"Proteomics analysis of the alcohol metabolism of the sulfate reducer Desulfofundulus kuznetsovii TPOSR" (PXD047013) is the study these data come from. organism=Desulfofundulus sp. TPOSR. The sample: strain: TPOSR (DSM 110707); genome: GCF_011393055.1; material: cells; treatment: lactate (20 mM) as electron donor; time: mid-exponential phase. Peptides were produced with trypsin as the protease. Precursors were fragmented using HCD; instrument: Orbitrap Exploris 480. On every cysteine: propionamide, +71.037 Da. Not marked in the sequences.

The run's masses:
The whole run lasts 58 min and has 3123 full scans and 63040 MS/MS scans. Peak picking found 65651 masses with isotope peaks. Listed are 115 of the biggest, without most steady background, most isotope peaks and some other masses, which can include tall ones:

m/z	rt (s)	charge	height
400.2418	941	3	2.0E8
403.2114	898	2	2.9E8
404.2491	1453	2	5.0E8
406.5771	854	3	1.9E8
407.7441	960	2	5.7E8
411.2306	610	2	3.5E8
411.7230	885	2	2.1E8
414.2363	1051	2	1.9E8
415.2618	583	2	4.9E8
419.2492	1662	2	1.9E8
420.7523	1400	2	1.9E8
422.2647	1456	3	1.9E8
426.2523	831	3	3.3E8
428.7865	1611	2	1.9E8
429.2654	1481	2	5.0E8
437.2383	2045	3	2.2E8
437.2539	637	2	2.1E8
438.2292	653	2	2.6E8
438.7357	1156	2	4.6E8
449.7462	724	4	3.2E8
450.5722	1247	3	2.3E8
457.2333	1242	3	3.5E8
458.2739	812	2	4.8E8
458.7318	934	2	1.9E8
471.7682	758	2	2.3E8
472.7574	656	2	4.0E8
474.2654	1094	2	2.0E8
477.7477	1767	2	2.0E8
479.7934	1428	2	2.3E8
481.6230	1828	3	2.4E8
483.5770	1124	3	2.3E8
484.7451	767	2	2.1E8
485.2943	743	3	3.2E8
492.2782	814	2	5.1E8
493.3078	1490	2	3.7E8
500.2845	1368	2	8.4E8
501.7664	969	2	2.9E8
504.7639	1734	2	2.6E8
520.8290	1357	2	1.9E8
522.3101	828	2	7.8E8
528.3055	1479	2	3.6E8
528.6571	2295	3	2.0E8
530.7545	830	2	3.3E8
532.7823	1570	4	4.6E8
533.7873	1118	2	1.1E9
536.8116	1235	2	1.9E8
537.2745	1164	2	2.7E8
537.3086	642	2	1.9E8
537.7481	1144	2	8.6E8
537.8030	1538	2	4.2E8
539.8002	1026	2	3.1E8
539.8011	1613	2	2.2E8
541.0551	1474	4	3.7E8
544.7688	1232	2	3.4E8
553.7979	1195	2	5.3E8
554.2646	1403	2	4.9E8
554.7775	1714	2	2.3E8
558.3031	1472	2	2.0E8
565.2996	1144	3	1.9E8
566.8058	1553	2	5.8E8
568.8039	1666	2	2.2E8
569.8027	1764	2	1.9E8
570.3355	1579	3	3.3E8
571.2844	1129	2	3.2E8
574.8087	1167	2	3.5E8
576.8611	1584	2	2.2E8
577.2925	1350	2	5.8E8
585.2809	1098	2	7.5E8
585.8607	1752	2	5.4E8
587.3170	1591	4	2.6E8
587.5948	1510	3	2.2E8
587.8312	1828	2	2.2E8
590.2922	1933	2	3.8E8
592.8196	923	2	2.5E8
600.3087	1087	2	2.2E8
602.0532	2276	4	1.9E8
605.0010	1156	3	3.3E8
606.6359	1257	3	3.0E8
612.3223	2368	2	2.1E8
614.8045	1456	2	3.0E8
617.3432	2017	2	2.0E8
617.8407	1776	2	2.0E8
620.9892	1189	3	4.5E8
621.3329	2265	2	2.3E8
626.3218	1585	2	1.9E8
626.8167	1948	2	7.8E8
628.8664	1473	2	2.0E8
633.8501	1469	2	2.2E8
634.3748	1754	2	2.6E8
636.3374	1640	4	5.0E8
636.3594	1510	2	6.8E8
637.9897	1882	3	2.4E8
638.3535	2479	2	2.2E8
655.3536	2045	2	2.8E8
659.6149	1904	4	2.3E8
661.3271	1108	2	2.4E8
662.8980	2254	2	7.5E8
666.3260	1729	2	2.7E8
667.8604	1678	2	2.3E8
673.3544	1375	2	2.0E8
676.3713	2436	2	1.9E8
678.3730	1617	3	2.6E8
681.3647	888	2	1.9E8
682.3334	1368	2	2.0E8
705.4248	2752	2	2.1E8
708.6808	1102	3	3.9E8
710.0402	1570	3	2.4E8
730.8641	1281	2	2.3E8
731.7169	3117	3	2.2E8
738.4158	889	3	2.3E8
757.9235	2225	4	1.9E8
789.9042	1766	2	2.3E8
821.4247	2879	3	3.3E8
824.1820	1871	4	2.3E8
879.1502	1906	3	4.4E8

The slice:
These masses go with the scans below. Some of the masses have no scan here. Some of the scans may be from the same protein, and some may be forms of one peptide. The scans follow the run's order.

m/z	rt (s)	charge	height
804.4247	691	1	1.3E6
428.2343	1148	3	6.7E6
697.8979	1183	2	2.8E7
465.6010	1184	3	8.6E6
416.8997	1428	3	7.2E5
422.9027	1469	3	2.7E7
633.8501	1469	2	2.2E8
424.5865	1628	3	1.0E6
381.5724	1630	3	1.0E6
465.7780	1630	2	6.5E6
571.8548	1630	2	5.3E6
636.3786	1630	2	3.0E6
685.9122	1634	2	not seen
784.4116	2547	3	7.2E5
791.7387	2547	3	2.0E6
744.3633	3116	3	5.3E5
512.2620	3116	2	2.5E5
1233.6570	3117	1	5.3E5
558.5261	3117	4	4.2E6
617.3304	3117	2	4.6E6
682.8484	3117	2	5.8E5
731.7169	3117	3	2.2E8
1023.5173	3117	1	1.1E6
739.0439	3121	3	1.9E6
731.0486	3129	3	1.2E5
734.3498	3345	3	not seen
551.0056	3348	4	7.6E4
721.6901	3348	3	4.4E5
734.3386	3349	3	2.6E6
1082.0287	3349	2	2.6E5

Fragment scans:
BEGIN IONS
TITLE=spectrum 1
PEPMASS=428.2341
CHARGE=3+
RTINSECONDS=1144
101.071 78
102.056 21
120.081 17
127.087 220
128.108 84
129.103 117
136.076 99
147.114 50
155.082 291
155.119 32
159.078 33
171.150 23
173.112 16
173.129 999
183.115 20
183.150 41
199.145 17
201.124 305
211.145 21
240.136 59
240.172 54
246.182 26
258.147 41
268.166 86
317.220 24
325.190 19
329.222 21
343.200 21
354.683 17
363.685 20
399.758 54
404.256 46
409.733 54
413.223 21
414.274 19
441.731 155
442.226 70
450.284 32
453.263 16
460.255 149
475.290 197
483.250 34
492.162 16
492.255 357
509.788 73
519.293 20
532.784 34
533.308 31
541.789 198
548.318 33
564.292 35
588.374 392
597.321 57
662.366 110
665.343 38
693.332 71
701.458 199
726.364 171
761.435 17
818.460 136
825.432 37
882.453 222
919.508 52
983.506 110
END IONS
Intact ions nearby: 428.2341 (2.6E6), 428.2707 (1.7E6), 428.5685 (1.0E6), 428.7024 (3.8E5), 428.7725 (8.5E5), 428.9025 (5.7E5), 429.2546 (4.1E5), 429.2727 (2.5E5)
Candidates, best first:
1) TVVTGVEM(+15.99)FRK (prob. 99%)
Fragment assignments: {"173.129": "a2", "492.255": "y8 2+", "201.124": "b2", "882.453": "y7", "541.789": "y9 2+", "726.364": "y5", "441.731": "y7 2+", "460.255": "y8-CH4SO 2+", "818.460": "y7-CH4SO", "129.103": "y1-H2O", "983.506": "y8", "662.366": "y5-CH4SO", "509.788": "y9-CH4SO 2+", "240.136": "int(VTG-H2O)", "597.321": "y4", "409.733": "y7-CH4SO 2+", "919.508": "y8-CH4SO", "147.114": "y1", "258.147": "int(VTG)", "825.432": "y6", "483.250": "y8-H2O 2+", "532.784": "y9-H2O 2+", "159.078": "int(TG)", "450.284": "y3", "171.150": "int(VV-CO)", "413.223": "y6 2+", "102.056": "imm(E)", "183.115": "b2-H2O", "363.685": "y5 2+", "761.435": "y6-CH4SO", "120.081": "imm(F)", "199.145": "int(VV)", "354.683": "y5-H2O 2+"}
Probable co-eluting peptide: GPILASAVK (2+, m/z 428.27): b2 155.082, y2 246.182, b3 268.166, y3 317.220, y5 475.290, y6 588.374, y7 701.458

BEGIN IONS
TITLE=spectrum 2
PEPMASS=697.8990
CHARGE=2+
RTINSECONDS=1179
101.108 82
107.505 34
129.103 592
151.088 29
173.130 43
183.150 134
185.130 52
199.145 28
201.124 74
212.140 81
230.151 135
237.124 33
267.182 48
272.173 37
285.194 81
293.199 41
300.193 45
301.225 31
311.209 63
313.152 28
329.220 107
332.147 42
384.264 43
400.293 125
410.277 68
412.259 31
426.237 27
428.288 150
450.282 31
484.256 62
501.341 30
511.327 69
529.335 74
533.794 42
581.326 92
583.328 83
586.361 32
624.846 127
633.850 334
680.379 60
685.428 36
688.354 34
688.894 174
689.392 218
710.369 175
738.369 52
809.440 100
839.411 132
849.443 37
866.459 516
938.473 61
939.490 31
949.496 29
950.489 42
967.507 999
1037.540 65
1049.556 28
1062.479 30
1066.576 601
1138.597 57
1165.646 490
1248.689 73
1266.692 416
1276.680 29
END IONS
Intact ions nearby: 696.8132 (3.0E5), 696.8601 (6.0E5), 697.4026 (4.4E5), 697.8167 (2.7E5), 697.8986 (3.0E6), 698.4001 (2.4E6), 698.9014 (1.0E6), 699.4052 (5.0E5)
Candidates, best first:
1) KTVVTGVEMFRK (prob. 99%)
Fragment assignments: {"967.507": "y8", "1066.576": "y9", "129.103": "y1-H2O", "866.459": "y7", "1165.646": "y10", "1266.692": "y11", "633.850": "y11 2+", "689.392": "prec-NH3 2+", "710.369": "y5", "688.894": "prec-H2O 2+", "428.288": "b4", "230.151": "b2", "624.846": "b11 2+", "400.293": "a4", "329.220": "b3", "809.440": "y6", "581.326": "y4", "583.328": "y10 2+", "101.108": "a1", "212.140": "b2-H2O", "529.335": "b5", "201.124": "int(TV)", "1248.689": "b11", "511.327": "b5-H2O", "410.277": "b4-H2O", "311.209": "b3-H2O", "484.256": "y8 2+", "300.193": "int(TVV)", "173.130": "int(TV-CO)", "950.489": "y8-NH3", "533.794": "y9 2+", "685.428": "b7", "586.361": "b6", "301.225": "a3", "450.282": "y3", "501.341": "a5", "949.496": "y8-H2O", "1049.556": "y9-NH3", "199.145": "int(VV)"}

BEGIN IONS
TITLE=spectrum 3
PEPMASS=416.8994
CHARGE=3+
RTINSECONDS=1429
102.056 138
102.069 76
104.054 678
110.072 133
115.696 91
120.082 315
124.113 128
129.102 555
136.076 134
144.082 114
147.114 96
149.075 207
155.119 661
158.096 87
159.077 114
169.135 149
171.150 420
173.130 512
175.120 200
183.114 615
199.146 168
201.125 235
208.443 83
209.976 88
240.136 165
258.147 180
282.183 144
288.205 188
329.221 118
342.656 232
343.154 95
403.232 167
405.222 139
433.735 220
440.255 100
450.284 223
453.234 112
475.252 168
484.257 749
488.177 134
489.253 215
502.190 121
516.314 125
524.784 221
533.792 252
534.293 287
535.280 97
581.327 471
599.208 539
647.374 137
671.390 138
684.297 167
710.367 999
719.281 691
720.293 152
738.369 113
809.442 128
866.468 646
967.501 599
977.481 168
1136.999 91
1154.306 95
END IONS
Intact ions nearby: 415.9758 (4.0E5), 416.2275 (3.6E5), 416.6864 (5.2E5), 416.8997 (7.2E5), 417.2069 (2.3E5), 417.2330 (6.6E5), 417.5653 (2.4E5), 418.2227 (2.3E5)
Relative to scan 2, the neutral mass is about 146.11 Da lighter. Shared peaks include scan 2's y3, y4, y5, y6, y7, y8, y8 2+ and y9 2+. Moved by the same mass: scan 2's b3 to 183.114 (b2 here), b4 to 282.183 (b3 here), b6 to 440.255 (b5 here).
Candidates, best first:
1) T(-18.01)VVTGVEMFRK (prob. 80%)
Fragment assignments: {"710.367": "y5", "484.257": "y8 2+", "104.054": "imm(M)", "155.119": "a2", "866.468": "y7", "183.114": "b2", "967.501": "y8", "129.102": "y1-H2O", "173.130": "int(VT-CO)", "581.327": "y4", "171.150": "int(VV-CO)", "120.082": "imm(F)", "534.293": "y9 2+ isotope", "533.792": "y9 2+", "201.125": "int(VT)", "450.284": "y3", "524.784": "y9-H2O 2+", "433.735": "y7 2+", "258.147": "int(VTG)", "199.146": "int(VV)", "475.252": "y8-H2O 2+", "240.136": "int(VTG-H2O)", "282.183": "b3", "405.222": "y6 2+", "102.056": "imm(E)", "809.442": "y6", "159.077": "int(TG)", "440.255": "b5", "147.114": "y1"}

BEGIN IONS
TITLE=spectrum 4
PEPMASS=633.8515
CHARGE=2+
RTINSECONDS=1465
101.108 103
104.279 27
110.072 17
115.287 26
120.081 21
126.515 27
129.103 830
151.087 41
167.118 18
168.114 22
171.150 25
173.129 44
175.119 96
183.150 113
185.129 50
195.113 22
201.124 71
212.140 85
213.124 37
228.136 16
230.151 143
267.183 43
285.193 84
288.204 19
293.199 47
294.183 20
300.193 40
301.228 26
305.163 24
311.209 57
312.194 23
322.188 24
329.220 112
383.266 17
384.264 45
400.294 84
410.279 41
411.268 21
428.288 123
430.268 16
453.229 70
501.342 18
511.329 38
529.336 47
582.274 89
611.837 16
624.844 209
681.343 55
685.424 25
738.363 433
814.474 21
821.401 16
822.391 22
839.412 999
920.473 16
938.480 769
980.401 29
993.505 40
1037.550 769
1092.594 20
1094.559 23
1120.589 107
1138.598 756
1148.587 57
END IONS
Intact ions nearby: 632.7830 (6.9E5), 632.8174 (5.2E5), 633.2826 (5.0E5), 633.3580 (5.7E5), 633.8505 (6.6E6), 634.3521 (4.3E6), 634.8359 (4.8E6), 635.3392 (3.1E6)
Compared with scan 2, the neutral mass is about 128.10 Da lighter. Recurring here: scan 2's b2, b3, b4, b5 and b7. Shifted by that mass: scan 2's y3 to 322.188 (y2 here), y4 to 453.229 (y3 here), y5 to 582.274 (y4 here), y6 to 681.343 (y5 here), y7 to 738.363 (y6 here).
Candidates, best first:
1) KTVVTGVEMFR (prob. 99%)
Fragment assignments: {"839.412": "y7", "938.480": "y8", "1037.550": "y9", "1138.598": "y10", "738.363": "y6", "624.844": "prec-H2O 2+", "230.151": "b2", "428.288": "b4", "329.220": "b3", "1120.589": "y10-H2O", "101.108": "a1", "175.119": "y1", "582.274": "y4", "212.140": "b2-H2O", "400.294": "a4", "201.124": "int(TV)", "453.229": "y3", "311.209": "b3-H2O", "681.343": "y5", "529.336": "b5", "173.129": "int(TV-CO)", "410.279": "b4-H2O", "300.193": "int(TVV)", "511.329": "b5-H2O", "213.124": "b2-NH3", "301.228": "a3", "685.424": "b7", "305.163": "y2-NH3", "322.188": "y2", "312.194": "b3-NH3", "822.391": "y7-NH3", "814.474": "b8", "120.081": "imm(F)", "501.342": "a5", "821.401": "y7-H2O", "920.473": "y8-H2O"}

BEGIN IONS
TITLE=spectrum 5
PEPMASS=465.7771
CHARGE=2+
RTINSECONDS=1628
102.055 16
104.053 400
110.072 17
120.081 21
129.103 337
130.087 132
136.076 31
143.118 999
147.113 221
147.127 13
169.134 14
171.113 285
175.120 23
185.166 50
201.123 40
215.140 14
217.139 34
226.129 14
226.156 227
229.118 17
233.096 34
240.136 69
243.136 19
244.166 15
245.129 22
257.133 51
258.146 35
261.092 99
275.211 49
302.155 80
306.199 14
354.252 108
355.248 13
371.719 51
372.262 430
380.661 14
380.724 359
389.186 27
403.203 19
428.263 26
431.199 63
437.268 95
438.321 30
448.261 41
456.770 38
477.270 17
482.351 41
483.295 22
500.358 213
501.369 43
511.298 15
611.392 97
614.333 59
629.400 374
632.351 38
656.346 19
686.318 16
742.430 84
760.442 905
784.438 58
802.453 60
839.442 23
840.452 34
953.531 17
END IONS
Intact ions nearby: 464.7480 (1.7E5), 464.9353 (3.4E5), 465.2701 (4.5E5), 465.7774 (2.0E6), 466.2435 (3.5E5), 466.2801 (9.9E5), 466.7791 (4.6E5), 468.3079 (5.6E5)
Candidates, best first:
1) GLMEKPKK (prob. 99%)
Fragment assignments: {"143.118": "a2", "760.442": "y6", "372.262": "y3", "104.053": "imm(M)", "629.400": "y5", "380.724": "y6 2+", "129.103": "y1-H2O", "171.113": "b2", "226.156": "int(KP)", "147.113": "y1", "500.358": "y4", "130.087": "y1-NH3", "354.252": "y3-H2O", "261.092": "int(ME)", "611.392": "y5-H2O", "437.268": "y7 2+", "742.430": "y6-H2O", "302.155": "b3", "240.136": "int(EK-H2O)", "431.199": "b4", "784.438": "b7", "371.719": "y6-H2O 2+", "275.211": "y2", "482.351": "y4-H2O", "456.770": "prec-H2O 2+", "258.146": "int(EK)", "233.096": "int(ME-CO)", "389.186": "int(MEK)", "428.263": "y7-H2O 2+", "483.295": "int(EKPK)", "656.346": "b6", "403.203": "a4", "102.055": "imm(E)", "306.199": "y5-H2O 2+"}

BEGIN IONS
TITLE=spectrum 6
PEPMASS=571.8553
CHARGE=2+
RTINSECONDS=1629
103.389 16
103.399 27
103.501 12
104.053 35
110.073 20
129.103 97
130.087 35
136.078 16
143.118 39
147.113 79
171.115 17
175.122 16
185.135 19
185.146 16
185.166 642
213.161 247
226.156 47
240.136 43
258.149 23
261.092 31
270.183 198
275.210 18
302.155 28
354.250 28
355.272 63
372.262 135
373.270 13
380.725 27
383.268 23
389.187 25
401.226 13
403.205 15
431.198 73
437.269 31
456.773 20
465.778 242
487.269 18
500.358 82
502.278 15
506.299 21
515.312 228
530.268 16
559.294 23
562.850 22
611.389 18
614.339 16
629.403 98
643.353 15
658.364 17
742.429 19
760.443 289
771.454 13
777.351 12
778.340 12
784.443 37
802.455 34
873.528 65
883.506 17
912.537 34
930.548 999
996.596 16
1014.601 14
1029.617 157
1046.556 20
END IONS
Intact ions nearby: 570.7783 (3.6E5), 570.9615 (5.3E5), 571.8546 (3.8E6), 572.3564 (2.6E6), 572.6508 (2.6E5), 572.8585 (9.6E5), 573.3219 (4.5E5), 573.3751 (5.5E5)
Against scan 5, this peptide measures about 212.16 Da heavier. The two peak together, so the shorter may have broken off the longer in the ion source. Shared peaks include scan 5's y1, y2, y3, y4, y5, y6, y6 2+ and y7 2+. Shifted by that mass: scan 5's b2 to 383.268 (b4 here), b4 to 643.353 (b6 here), b7 to 996.596 (b9 here).
Candidates, best first:
1) IVGLMEKPKK (prob. 99%)
Fragment assignments: {"930.548": "y8", "185.166": "a2", "760.443": "y6", "213.161": "b2", "465.778": "y8 2+", "515.312": "y9 2+", "270.183": "b3", "1029.617": "y9", "372.262": "y3", "629.403": "y5", "129.103": "y1-H2O", "500.358": "y4", "147.113": "y1", "431.198": "int(GLME)", "873.528": "y7", "355.272": "a4", "226.156": "int(KP)", "240.136": "int(EK-H2O)", "143.118": "int(GL-CO)", "104.053": "imm(M)", "130.087": "y1-NH3", "912.537": "y8-H2O", "261.092": "int(ME)", "437.269": "y7 2+", "302.155": "int(GLM)", "354.250": "y3-H2O", "380.725": "y6 2+", "389.187": "int(MEK)", "383.268": "b4", "258.149": "int(EK)", "562.850": "prec-H2O 2+", "456.773": "y8-H2O 2+", "742.429": "y6-H2O", "611.389": "y5-H2O", "275.210": "y2", "171.115": "int(GL)", "996.596": "b9", "643.353": "b6", "401.226": "int(VGLM)", "771.454": "b7"}

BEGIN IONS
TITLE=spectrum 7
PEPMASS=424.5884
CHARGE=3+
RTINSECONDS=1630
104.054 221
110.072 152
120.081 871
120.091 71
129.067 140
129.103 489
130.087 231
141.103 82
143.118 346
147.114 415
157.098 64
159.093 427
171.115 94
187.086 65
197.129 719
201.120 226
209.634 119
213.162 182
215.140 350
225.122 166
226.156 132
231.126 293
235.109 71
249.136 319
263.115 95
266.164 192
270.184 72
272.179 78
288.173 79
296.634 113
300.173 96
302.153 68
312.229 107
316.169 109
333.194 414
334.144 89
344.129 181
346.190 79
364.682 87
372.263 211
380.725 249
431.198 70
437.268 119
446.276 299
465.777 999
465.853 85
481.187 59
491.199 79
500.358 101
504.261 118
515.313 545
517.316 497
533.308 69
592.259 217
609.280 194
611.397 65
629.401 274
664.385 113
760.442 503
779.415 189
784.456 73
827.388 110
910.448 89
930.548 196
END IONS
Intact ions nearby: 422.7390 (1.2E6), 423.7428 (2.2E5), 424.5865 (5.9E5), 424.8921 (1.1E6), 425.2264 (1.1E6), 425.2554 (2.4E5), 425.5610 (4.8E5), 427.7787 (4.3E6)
Against scan 6, this peptide measures about 129.05 Da heavier. The two peak together, so the shorter may have broken off the longer in the ion source. Shared peaks include scan 6's y4, y5, y6, y6 2+, y7 2+, y8, y8 2+ and y9 2+.
Candidates, best first:
1) EIVGLMEKPKK (prob. 99%)
Fragment assignments: {"465.777": "y8 2+", "515.313": "y9 2+", "760.442": "y6", "129.103": "y1-H2O", "147.114": "y1", "215.140": "a2", "629.401": "y5", "380.725": "y6 2+", "130.087": "y1-NH3", "104.054": "imm(M)", "372.263": "y3", "930.548": "y8", "225.122": "b2-H2O", "437.268": "y7 2+", "500.358": "y4", "270.184": "int(IVG)", "431.198": "int(GLME)", "302.153": "int(GLM)", "611.397": "y5-H2O"}

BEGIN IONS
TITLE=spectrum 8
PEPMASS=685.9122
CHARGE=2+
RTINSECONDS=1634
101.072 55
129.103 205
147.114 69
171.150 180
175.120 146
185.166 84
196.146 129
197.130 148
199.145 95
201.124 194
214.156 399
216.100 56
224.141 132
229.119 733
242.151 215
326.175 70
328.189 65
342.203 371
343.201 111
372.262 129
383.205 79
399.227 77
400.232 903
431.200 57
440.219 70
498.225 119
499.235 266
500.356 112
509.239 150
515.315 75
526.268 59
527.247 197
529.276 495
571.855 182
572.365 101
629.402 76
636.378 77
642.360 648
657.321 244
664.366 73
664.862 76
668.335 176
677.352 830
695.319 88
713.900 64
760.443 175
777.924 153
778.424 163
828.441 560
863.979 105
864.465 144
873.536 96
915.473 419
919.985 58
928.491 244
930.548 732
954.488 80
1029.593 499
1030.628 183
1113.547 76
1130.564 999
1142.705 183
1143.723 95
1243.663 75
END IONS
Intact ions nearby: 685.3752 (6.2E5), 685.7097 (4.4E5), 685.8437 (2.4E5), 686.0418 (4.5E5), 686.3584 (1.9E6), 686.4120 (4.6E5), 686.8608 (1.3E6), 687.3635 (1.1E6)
Compared with scan 7, this peptide measures about 99.07 Da heavier. The peaks in common include that scan's y1, y3, y4, y5, y6, y8 and y9 2+.
Candidates, best first:
1) VEIVGLMEKPKK (prob. 99%)
Fragment assignments: {"229.119": "b2", "930.548": "y8", "342.203": "b3", "129.103": "y1-H2O", "201.124": "a2", "1142.705": "y10", "571.855": "y10 2+", "760.443": "y6", "372.262": "y3", "500.356": "y4", "873.536": "y7", "399.227": "int(EIVG)", "636.378": "y11 2+", "629.402": "y5", "515.315": "y9 2+", "147.114": "y1", "431.200": "int(GLME)"}

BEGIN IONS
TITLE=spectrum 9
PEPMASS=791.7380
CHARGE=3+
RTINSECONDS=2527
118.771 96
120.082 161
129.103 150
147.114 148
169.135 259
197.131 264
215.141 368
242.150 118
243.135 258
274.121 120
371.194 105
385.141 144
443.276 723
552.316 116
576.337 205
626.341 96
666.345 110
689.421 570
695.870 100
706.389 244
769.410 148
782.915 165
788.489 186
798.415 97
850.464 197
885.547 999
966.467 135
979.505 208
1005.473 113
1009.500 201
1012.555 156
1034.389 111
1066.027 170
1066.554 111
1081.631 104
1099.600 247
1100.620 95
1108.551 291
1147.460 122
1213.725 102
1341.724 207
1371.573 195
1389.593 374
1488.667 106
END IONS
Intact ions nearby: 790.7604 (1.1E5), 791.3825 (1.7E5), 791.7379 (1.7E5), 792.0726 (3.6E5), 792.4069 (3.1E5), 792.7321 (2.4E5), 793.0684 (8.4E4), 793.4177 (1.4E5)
Candidates, best first:
1) ELLSTYEFPGDDVPVITGSALK, carrying a sodium ion in place of a proton (+21.982 Da) at an undetermined site (prob. 40%)
Fragment assignments: {"885.547": "y9", "443.276": "y9 2+", "689.421": "y7", "1389.593": "b12", "215.141": "a2", "197.131": "int(VP)", "169.135": "int(VP-CO)", "243.135": "b2", "576.337": "y6", "1009.500": "y19 2+", "1371.573": "b12-H2O", "788.489": "y8", "1066.027": "y20 2+", "120.082": "imm(F)", "129.103": "y1-H2O", "769.410": "y15 2+", "147.114": "y1", "1488.667": "b13", "1081.631": "y11-H2O", "695.870": "y14 2+"}

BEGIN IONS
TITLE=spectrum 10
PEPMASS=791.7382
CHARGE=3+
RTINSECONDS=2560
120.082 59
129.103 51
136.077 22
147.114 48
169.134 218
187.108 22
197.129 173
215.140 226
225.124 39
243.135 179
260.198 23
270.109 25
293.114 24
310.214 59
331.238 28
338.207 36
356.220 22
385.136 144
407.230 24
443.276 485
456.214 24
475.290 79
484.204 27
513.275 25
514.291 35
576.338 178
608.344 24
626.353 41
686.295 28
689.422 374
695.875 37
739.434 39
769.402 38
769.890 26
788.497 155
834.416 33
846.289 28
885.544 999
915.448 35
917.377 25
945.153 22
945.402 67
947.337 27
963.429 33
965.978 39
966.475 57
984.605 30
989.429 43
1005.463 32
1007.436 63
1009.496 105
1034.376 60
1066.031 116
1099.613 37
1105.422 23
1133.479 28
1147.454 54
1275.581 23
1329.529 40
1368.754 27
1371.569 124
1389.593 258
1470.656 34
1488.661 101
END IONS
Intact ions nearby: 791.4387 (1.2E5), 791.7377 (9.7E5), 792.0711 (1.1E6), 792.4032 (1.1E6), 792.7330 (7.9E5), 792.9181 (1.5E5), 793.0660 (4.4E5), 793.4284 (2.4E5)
Candidates, best first:
1) ELLSTYEFPGDDVPVITGSALK + a sodium ion in place of a proton (+21.982 Da) (site open) (prob. 90%)
Fragment assignments: {"885.544": "y9", "443.276": "y9 2+", "689.422": "y7", "1389.593": "b12", "215.140": "a2", "169.134": "int(VP-CO)", "243.135": "b2", "576.338": "y6", "197.129": "int(VP)", "788.497": "y8", "1371.569": "b12-H2O", "1066.031": "y20 2+", "1009.496": "y19 2+", "1488.661": "b13", "475.290": "y5", "120.082": "imm(F)", "310.214": "int(PVI)", "966.475": "y18 2+ isotope", "129.103": "y1-H2O", "147.114": "y1", "225.124": "b2-H2O", "965.978": "y18 2+", "769.402": "y15 2+", "695.875": "y14 2+", "338.207": "b3-H2O", "915.448": "y17 2+", "1470.656": "b13-H2O", "984.605": "y10", "331.238": "y3", "293.114": "int(YE)", "260.198": "y2", "136.077": "imm(Y)", "356.220": "b3"}

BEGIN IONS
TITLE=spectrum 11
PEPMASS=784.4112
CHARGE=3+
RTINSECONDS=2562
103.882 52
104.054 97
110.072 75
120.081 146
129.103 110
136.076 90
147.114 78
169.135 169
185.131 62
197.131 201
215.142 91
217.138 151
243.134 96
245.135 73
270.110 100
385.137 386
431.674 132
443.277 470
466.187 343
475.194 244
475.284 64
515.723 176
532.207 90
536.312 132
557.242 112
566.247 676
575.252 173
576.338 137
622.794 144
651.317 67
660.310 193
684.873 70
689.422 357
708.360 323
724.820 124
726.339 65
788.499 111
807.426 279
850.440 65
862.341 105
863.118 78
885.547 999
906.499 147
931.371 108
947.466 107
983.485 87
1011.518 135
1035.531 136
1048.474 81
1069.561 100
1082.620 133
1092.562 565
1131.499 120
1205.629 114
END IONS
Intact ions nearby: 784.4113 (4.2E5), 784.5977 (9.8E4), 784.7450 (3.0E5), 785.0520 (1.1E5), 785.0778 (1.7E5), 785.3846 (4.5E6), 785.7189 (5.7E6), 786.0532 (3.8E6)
Relative to scan 10, this peptide measures about 21.98 Da lighter. Recurring here: scan 10's b2, y1, y5, y6, y7, y8, y9 and y9 2+. Moved by the same mass, divided by the ion's charge: that scan's y14 2+ to 684.873.
Candidates, best first:
1) ELLSTYEFPGDDVPVITGSALK (prob. 90%)
Fragment assignments: {"885.547": "y9", "443.277": "y9 2+", "385.137": "int(PGDD)", "689.422": "y7", "120.081": "imm(F)", "576.338": "y6", "1082.620": "y11-NH3", "788.499": "y8", "129.103": "y1-H2O", "270.110": "int(PGD)", "243.134": "b2", "215.142": "a2", "136.076": "imm(Y)", "983.485": "b8", "147.114": "y1", "684.873": "y14 2+", "475.284": "y5"}

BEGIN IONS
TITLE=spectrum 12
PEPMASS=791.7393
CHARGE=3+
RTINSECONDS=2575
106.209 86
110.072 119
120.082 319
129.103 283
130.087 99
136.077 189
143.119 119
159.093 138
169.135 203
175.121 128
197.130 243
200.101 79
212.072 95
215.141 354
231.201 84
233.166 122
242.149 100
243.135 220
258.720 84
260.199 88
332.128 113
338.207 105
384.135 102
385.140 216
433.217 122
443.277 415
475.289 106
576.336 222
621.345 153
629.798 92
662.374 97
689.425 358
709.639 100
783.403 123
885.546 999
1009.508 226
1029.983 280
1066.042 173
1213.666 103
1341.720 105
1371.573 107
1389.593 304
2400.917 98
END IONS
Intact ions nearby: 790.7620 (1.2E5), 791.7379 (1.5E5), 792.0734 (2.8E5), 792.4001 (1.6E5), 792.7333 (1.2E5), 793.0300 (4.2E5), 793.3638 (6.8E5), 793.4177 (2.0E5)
Candidates, best first:
1) ELLSTYEFPGDDVPVITGSALK + a sodium ion in place of a proton (+21.982 Da) (site open) (prob. 40%)
Fragment assignments: {"885.546": "y9", "443.277": "y9 2+", "689.425": "y7", "215.141": "a2", "120.082": "imm(F)", "1389.593": "b12", "129.103": "y1-H2O", "197.130": "int(VP)", "1009.508": "y19 2+", "576.336": "y6", "243.135": "b2", "385.140": "int(PGDD)", "169.135": "int(VP-CO)", "136.077": "imm(Y)", "1066.042": "y20 2+", "1371.573": "b12-H2O", "475.289": "y5", "338.207": "b3-H2O", "130.087": "y1-NH3", "260.199": "y2"}

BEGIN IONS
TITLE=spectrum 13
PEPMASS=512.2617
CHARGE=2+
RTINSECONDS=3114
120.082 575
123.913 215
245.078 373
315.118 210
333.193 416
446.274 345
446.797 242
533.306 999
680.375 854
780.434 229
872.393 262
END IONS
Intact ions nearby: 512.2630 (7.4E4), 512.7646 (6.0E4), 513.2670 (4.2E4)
Candidates, best first:
1) EDVFSITGR (prob. 99%)
Fragment assignments: {"533.306": "y5", "680.375": "y6", "120.082": "imm(F)", "333.193": "y3", "245.078": "b2", "446.274": "y4"}

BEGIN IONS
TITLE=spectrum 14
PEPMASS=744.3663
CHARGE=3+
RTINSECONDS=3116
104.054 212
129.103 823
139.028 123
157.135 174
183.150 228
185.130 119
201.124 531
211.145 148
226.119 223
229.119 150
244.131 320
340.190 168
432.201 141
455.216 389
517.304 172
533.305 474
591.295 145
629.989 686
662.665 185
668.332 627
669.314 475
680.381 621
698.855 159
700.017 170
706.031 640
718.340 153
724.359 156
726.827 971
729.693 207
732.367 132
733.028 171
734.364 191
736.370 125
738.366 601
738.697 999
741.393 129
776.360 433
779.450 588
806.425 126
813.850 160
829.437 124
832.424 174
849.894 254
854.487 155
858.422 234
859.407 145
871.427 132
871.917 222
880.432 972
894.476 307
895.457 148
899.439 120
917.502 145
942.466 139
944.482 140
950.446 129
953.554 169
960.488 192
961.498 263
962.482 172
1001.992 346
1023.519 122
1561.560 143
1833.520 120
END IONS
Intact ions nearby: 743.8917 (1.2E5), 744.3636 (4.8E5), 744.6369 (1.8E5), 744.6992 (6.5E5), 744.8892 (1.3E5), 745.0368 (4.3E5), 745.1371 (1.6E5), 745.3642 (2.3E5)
Candidates, best first:
1) DIDKPFLMPIEDVFSITGR and a calcium ion in place of two protons (+37.947 Da), position not fixed by the fragments (prob. 90%)
Fragment assignments: {"738.697": "prec-NH3 3+", "880.432": "y15 2+", "726.827": "b12 2+", "629.989": "y16 3+", "668.332": "y17 3+", "680.381": "y6", "738.366": "prec-H2O 3+", "779.450": "y7", "201.124": "a2", "669.314": "b11 2+", "533.305": "y5", "776.360": "b13 2+", "455.216": "b4-NH3", "1001.992": "y17 2+", "244.131": "int(DK)", "894.476": "y8", "849.894": "b14 2+", "183.150": "int(PI-CO)", "871.917": "y15-NH3 2+", "104.054": "imm(M)", "960.488": "b8", "229.119": "b2", "211.145": "int(PI)", "944.482": "y16 2+", "942.466": "b8-H2O", "871.427": "y15-H2O 2+", "829.437": "b7"}

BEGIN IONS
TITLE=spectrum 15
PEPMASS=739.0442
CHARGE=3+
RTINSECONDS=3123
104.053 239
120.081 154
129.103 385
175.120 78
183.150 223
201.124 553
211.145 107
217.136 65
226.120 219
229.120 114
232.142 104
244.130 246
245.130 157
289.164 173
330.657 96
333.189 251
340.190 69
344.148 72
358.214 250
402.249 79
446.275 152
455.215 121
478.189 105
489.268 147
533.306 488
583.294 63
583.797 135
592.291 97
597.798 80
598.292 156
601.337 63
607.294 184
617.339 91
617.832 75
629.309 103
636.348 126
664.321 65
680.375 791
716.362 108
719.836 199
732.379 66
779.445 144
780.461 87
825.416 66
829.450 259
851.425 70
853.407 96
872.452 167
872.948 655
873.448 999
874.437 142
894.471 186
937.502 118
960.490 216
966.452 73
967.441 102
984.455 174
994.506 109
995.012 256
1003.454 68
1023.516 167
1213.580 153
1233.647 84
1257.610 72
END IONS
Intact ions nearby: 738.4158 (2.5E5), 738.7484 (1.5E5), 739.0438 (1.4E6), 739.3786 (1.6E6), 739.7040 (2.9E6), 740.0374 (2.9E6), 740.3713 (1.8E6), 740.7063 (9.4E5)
Candidates, best first: unassigned

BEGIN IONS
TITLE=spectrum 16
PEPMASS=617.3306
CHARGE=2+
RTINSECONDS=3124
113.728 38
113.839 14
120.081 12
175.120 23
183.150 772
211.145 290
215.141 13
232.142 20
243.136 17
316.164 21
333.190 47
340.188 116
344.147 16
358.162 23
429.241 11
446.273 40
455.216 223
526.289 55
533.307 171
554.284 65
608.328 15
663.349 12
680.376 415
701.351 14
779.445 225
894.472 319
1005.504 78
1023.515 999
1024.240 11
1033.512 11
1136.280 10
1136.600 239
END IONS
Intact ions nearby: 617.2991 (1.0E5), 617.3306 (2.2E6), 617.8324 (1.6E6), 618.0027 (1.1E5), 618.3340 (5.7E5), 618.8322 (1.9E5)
Against scan 13, this peptide measures about 210.14 Da heavier. The two peak together, so the shorter may have broken off the longer in the ion source. Shared peaks include that scan's y3, y4, y5 and y6. Moved by the same mass: scan 13's b2 to 455.216 (b4 here).
Candidates, best first:
1) PIEDVFSITGR (prob. 99%)
Fragment assignments: {"1023.515": "y9", "183.150": "a2", "680.376": "y6", "894.472": "y8", "211.145": "b2", "1136.600": "y10", "779.445": "y7", "455.216": "b4", "533.307": "y5", "340.188": "b3", "1005.504": "y9-H2O", "554.284": "b5", "526.289": "a5", "333.190": "y3", "446.273": "y4", "358.162": "int(IED)", "175.120": "y1", "316.164": "y3-NH3", "232.142": "y2", "243.136": "int(IE)", "344.147": "int(EDV)", "608.328": "prec-H2O 2+", "701.351": "b6", "215.141": "int(IT)", "120.081": "imm(F)", "663.349": "y6-NH3"}

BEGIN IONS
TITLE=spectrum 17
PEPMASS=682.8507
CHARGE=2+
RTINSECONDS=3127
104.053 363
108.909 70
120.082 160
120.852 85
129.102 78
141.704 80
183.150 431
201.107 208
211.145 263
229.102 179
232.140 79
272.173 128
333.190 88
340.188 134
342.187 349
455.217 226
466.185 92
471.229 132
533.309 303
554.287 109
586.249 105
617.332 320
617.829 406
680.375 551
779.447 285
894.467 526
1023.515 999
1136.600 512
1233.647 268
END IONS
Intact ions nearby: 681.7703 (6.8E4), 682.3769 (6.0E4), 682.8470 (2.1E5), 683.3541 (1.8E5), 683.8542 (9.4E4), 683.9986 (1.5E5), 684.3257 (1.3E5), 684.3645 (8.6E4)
Compared with scan 16, this peptide measures about 131.04 Da heavier. The two peak together, so the shorter may have broken off the longer in the ion source. The peaks in common include that scan's y2, y3, y5, y6, y7, y8, y9 and y10. Shifted by that mass: scan 16's b2 to 342.187 (b3 here), b3 to 471.229 (b4 here), b4 to 586.249 (b5 here).
Candidates, best first:
1) MPIEDVFSITGR (prob. 99%)
Fragment assignments: {"1023.515": "y9", "680.375": "y6", "894.467": "y8", "1136.600": "y10", "183.150": "int(PI-CO)", "617.829": "y11 2+ isotope", "104.053": "imm(M)", "342.187": "b3", "617.332": "y11 2+", "533.309": "y5", "779.447": "y7", "1233.647": "y11", "211.145": "int(PI)", "455.217": "int(PIED)", "201.107": "a2", "229.102": "b2", "120.082": "imm(F)", "340.188": "int(PIE)", "471.229": "b4", "554.287": "int(PIEDV)", "586.249": "b5", "333.190": "y3", "232.140": "y2"}

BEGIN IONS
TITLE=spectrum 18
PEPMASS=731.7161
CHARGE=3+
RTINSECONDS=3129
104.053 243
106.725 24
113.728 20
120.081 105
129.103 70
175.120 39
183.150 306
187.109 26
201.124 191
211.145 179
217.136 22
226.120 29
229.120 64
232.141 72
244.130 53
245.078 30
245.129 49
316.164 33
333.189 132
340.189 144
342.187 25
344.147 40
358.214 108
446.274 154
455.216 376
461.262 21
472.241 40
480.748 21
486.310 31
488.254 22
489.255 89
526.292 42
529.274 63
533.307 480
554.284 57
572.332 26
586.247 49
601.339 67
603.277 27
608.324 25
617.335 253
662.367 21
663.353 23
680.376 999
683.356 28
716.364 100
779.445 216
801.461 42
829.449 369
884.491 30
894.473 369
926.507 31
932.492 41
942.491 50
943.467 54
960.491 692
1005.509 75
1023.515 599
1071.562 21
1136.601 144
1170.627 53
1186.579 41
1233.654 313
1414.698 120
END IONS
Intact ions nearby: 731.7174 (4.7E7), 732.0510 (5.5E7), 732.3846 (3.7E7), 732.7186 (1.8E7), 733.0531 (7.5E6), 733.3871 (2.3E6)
Compared with scan 14, the neutral mass is about 37.95 Da lighter. Recurring here: scan 14's b2, b7, b8, y5, y6, y7 and y8.
Candidates, best first:
1) DIDKPFLMPIEDVFSITGR (prob. 99%)
Fragment assignments: {"680.376": "y6", "960.491": "b8", "1023.515": "y9", "533.307": "y5", "455.216": "b4-NH3", "894.473": "y8", "829.449": "b7", "1233.654": "y11", "183.150": "int(PI-CO)", "617.335": "y11 2+", "104.053": "imm(M)", "779.445": "y7", "201.124": "a2", "211.145": "int(PI)", "446.274": "y4", "340.189": "int(PIE)", "1136.601": "y10", "333.189": "y3", "1414.698": "b12", "358.214": "int(PFL)", "120.081": "imm(F)", "716.364": "b6", "489.255": "int(PFLM)", "1005.509": "y9-H2O", "232.141": "y2", "229.120": "b2", "529.274": "b9 2+", "554.284": "int(PIEDV)", "943.467": "b8-NH3", "1170.627": "b10", "244.130": "int(DK)", "245.129": "int(PF)", "932.492": "a8", "344.147": "b3", "472.241": "b4", "175.120": "y1", "316.164": "y3-NH3", "486.310": "int(KPFL)", "245.078": "int(ED)", "342.187": "int(LMP)", "608.324": "y11-H2O 2+", "663.353": "y6-NH3", "217.136": "int(PF-CO)", "488.254": "int(DKPF)", "480.748": "b8 2+", "662.367": "y6-H2O"}

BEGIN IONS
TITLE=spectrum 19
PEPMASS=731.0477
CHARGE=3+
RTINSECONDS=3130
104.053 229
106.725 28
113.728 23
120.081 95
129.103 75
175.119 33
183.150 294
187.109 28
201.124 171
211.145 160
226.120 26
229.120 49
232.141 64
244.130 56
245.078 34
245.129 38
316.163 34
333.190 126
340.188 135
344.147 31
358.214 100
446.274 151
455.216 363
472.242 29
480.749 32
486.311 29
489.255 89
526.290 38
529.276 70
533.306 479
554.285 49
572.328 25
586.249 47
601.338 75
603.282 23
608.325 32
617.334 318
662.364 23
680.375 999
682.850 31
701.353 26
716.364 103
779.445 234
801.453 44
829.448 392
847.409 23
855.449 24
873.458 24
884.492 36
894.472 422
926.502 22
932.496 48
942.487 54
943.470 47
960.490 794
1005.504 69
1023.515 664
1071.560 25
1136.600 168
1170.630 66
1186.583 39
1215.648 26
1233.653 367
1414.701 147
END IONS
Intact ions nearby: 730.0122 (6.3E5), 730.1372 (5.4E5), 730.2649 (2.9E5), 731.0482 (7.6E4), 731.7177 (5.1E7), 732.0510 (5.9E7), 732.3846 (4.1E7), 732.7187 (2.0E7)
Candidates, best first: unassigned

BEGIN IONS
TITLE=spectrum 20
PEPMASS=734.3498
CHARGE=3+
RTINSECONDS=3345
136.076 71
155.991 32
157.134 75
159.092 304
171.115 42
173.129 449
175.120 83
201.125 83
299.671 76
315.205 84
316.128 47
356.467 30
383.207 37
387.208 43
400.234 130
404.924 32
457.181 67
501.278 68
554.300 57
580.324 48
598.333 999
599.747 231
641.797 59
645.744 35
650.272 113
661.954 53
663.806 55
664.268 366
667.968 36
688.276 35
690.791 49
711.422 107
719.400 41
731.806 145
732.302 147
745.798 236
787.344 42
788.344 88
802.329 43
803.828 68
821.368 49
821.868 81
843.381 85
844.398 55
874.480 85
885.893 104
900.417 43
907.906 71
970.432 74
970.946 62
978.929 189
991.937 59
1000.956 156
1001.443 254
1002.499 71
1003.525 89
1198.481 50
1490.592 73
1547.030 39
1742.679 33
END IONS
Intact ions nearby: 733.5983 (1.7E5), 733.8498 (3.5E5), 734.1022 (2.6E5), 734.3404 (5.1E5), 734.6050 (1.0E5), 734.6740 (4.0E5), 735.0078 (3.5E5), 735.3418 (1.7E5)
Candidates, best first:
1) SIWELM(+15.99)DAVDEYIPTPQR + a sodium ion in place of a proton (+21.982 Da) (site open) (prob. 85%)
Fragment assignments: {"598.333": "y5", "173.129": "a2", "159.092": "imm(W)", "1000.956": "y16 2+", "400.234": "y3", "711.422": "y6", "1003.525": "y8", "874.480": "y7", "843.381": "y14 2+", "175.120": "y1", "201.125": "b2", "299.671": "y5 2+", "1490.592": "b12", "907.906": "y15 2+", "136.076": "imm(Y)", "501.278": "y4", "991.937": "y16-H2O 2+", "580.324": "y5-H2O", "316.128": "int(WE)", "387.208": "b3", "171.115": "int(AV)", "383.207": "y3-NH3"}

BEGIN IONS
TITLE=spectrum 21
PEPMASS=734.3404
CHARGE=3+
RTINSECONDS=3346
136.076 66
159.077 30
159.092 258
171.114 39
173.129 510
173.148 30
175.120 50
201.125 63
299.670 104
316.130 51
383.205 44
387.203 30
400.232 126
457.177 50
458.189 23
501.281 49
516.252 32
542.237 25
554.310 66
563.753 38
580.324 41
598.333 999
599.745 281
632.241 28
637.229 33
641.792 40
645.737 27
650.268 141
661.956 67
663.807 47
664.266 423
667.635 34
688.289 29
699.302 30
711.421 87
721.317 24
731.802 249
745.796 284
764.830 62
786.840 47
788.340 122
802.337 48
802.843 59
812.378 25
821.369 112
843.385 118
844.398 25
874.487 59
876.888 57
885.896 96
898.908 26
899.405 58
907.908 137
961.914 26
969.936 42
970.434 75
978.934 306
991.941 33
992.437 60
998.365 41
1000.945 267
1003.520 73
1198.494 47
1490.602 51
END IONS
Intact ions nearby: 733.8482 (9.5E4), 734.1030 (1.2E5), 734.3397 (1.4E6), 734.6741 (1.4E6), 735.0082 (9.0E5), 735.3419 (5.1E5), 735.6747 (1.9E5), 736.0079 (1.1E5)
The same precursor as scan 20 and at about the same time. A modification may sit on another residue here, which would move the fragments between the two sites. The peaks in common include scan 20's y5, y5 2+, y6, y7, y8, y14 2+, y15 2+ and y16 2+.
Candidates, best first:
1) SIWELMDAVDEYIPTPQR, carrying a calcium ion in place of two protons (+37.947 Da) at an undetermined site (prob. 90%)
Fragment assignments: {"598.333": "y5", "173.129": "a2", "1000.945": "y16 2+", "159.092": "imm(W)", "907.908": "y15 2+", "400.232": "y3", "843.385": "y14 2+", "299.670": "y5 2+", "711.421": "y6", "1003.520": "y8", "136.076": "imm(Y)", "201.125": "b2", "992.437": "y16-NH3 2+", "874.487": "y7", "899.405": "y15-NH3 2+", "1490.602": "b12", "316.130": "int(WE)", "175.120": "y1", "501.281": "y4", "1198.494": "b10", "786.840": "y13 2+", "383.205": "y3-NH3", "580.324": "y5-H2O", "171.114": "int(AV)", "667.635": "y16 3+", "991.941": "y16-H2O 2+", "516.252": "b4", "387.203": "b3", "898.908": "y15-H2O 2+", "721.317": "y12 2+"}

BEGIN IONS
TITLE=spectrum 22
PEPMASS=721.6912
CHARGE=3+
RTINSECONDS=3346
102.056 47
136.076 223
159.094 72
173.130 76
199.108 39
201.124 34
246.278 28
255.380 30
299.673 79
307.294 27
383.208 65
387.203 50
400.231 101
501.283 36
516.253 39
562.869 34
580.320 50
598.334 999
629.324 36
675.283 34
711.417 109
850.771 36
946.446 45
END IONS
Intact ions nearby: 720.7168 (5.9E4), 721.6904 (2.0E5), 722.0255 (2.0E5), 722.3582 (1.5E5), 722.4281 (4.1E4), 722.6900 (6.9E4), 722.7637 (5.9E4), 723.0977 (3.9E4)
Compared with scan 21, the neutral mass is about 37.95 Da lighter. The peaks in common include that scan's b2, b3, b4, y3, y4, y5, y5 2+ and y6.
Candidates, best first:
1) SIWELMDAVDEYIPTPQR (prob. 99%)
Fragment assignments: {"598.334": "y5", "136.076": "imm(Y)", "711.417": "y6", "400.231": "y3", "299.673": "y5 2+", "173.130": "a2", "159.094": "imm(W)", "383.208": "y3-NH3", "387.203": "b3", "580.320": "y5-H2O", "102.056": "imm(E)", "946.446": "b8", "516.253": "b4", "199.108": "int(PT)", "501.283": "y4", "629.324": "b5", "201.124": "b2"}

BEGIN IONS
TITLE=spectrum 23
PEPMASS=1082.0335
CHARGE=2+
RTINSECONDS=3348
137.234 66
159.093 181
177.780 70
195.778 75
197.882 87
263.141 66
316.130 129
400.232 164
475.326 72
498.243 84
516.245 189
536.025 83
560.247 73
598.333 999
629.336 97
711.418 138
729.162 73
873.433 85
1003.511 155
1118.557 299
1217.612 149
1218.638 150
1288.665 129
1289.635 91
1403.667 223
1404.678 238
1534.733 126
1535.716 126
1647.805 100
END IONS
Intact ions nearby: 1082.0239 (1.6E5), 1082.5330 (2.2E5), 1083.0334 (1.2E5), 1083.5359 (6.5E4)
Same neutral mass as scan 22, at another charge and at about the same time. Shared peaks include scan 22's b4, b5, y3, y5 and y6.
Candidates, best first:
1) SIWELMDAVDEYIPTPQR (prob. 99%)
Fragment assignments: {"598.333": "y5", "1118.557": "y9", "1404.678": "y12 isotope", "1403.667": "y12", "516.245": "b4", "159.093": "imm(W)", "400.232": "y3", "1003.511": "y8", "1217.612": "y10", "711.418": "y6", "316.130": "int(WE)", "1288.665": "y11", "1534.733": "y13", "1647.805": "y14", "629.336": "b5", "498.243": "b4-H2O"}

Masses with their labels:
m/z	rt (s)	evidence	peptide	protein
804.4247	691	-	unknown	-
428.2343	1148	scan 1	TVVTGVEM(+15.99)FRK	tuf
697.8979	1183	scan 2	KTVVTGVEMFRK	tuf
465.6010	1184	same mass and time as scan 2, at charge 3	KTVVTGVEMFRK	tuf
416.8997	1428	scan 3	T(-18.01)VVTGVEMFRK (uncertain)	tuf, if the peptide is right
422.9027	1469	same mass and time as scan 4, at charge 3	KTVVTGVEMFR	tuf
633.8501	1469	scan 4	KTVVTGVEMFR	tuf
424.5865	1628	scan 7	EIVGLMEKPKK	tuf
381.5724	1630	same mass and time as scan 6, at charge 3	IVGLMEKPKK	tuf
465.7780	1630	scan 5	GLMEKPKK	tuf
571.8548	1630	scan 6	IVGLMEKPKK	tuf
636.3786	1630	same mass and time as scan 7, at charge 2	EIVGLMEKPKK	tuf
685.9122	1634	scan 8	VEIVGLMEKPKK	tuf
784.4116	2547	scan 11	ELLSTYEFPGDDVPVITGSALK	tuf
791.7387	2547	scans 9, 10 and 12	ELLSTYEFPGDDVPVITGSALK and a sodium ion in place of a proton (+21.982 Da), position not fixed by the fragments	tuf
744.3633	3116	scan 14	DIDKPFLMPIEDVFSITGR and a calcium ion in place of two protons (+37.947 Da), position not fixed by the fragments	tuf
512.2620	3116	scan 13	EDVFSITGR	tuf
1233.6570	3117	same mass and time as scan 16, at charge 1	PIEDVFSITGR	tuf
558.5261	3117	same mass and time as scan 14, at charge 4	DIDKPFLMPIEDVFSITGR with a calcium ion in place of two protons (+37.947 Da); the site is not settled	tuf
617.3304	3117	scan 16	PIEDVFSITGR	tuf
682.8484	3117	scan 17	MPIEDVFSITGR	tuf
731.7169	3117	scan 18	DIDKPFLMPIEDVFSITGR	tuf
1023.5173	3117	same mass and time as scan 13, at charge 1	EDVFSITGR	tuf
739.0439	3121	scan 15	unknown	-
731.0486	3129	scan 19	unknown	-
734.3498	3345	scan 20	SIWELM(+15.99)DAVDEYIPTPQR plus a sodium ion in place of a proton (+21.982 Da), site not determined	tuf
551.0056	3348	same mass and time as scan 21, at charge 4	SIWELMDAVDEYIPTPQR with a calcium ion in place of two protons (+37.947 Da) (unlocalised)	tuf
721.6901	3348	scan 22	SIWELMDAVDEYIPTPQR	tuf
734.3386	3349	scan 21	SIWELMDAVDEYIPTPQR with a calcium ion in place of two protons (+37.947 Da) (unlocalised)	tuf
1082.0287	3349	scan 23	SIWELMDAVDEYIPTPQR	tuf

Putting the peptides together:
- Scans 1, 2, 4, 5, 6, 7, 8, 10, 11, 13, 14, 16, 17, 18, 20, 21, 22 and 23: 13 peptides of Elongation factor Tu (tuf, A0A1M6M036, Desulfofundulus thermosubterraneus). These scans cover residues 156-177, 193-229 and 248-270 of its 400 residues. Scans 3, 9 and 12 may belong here too.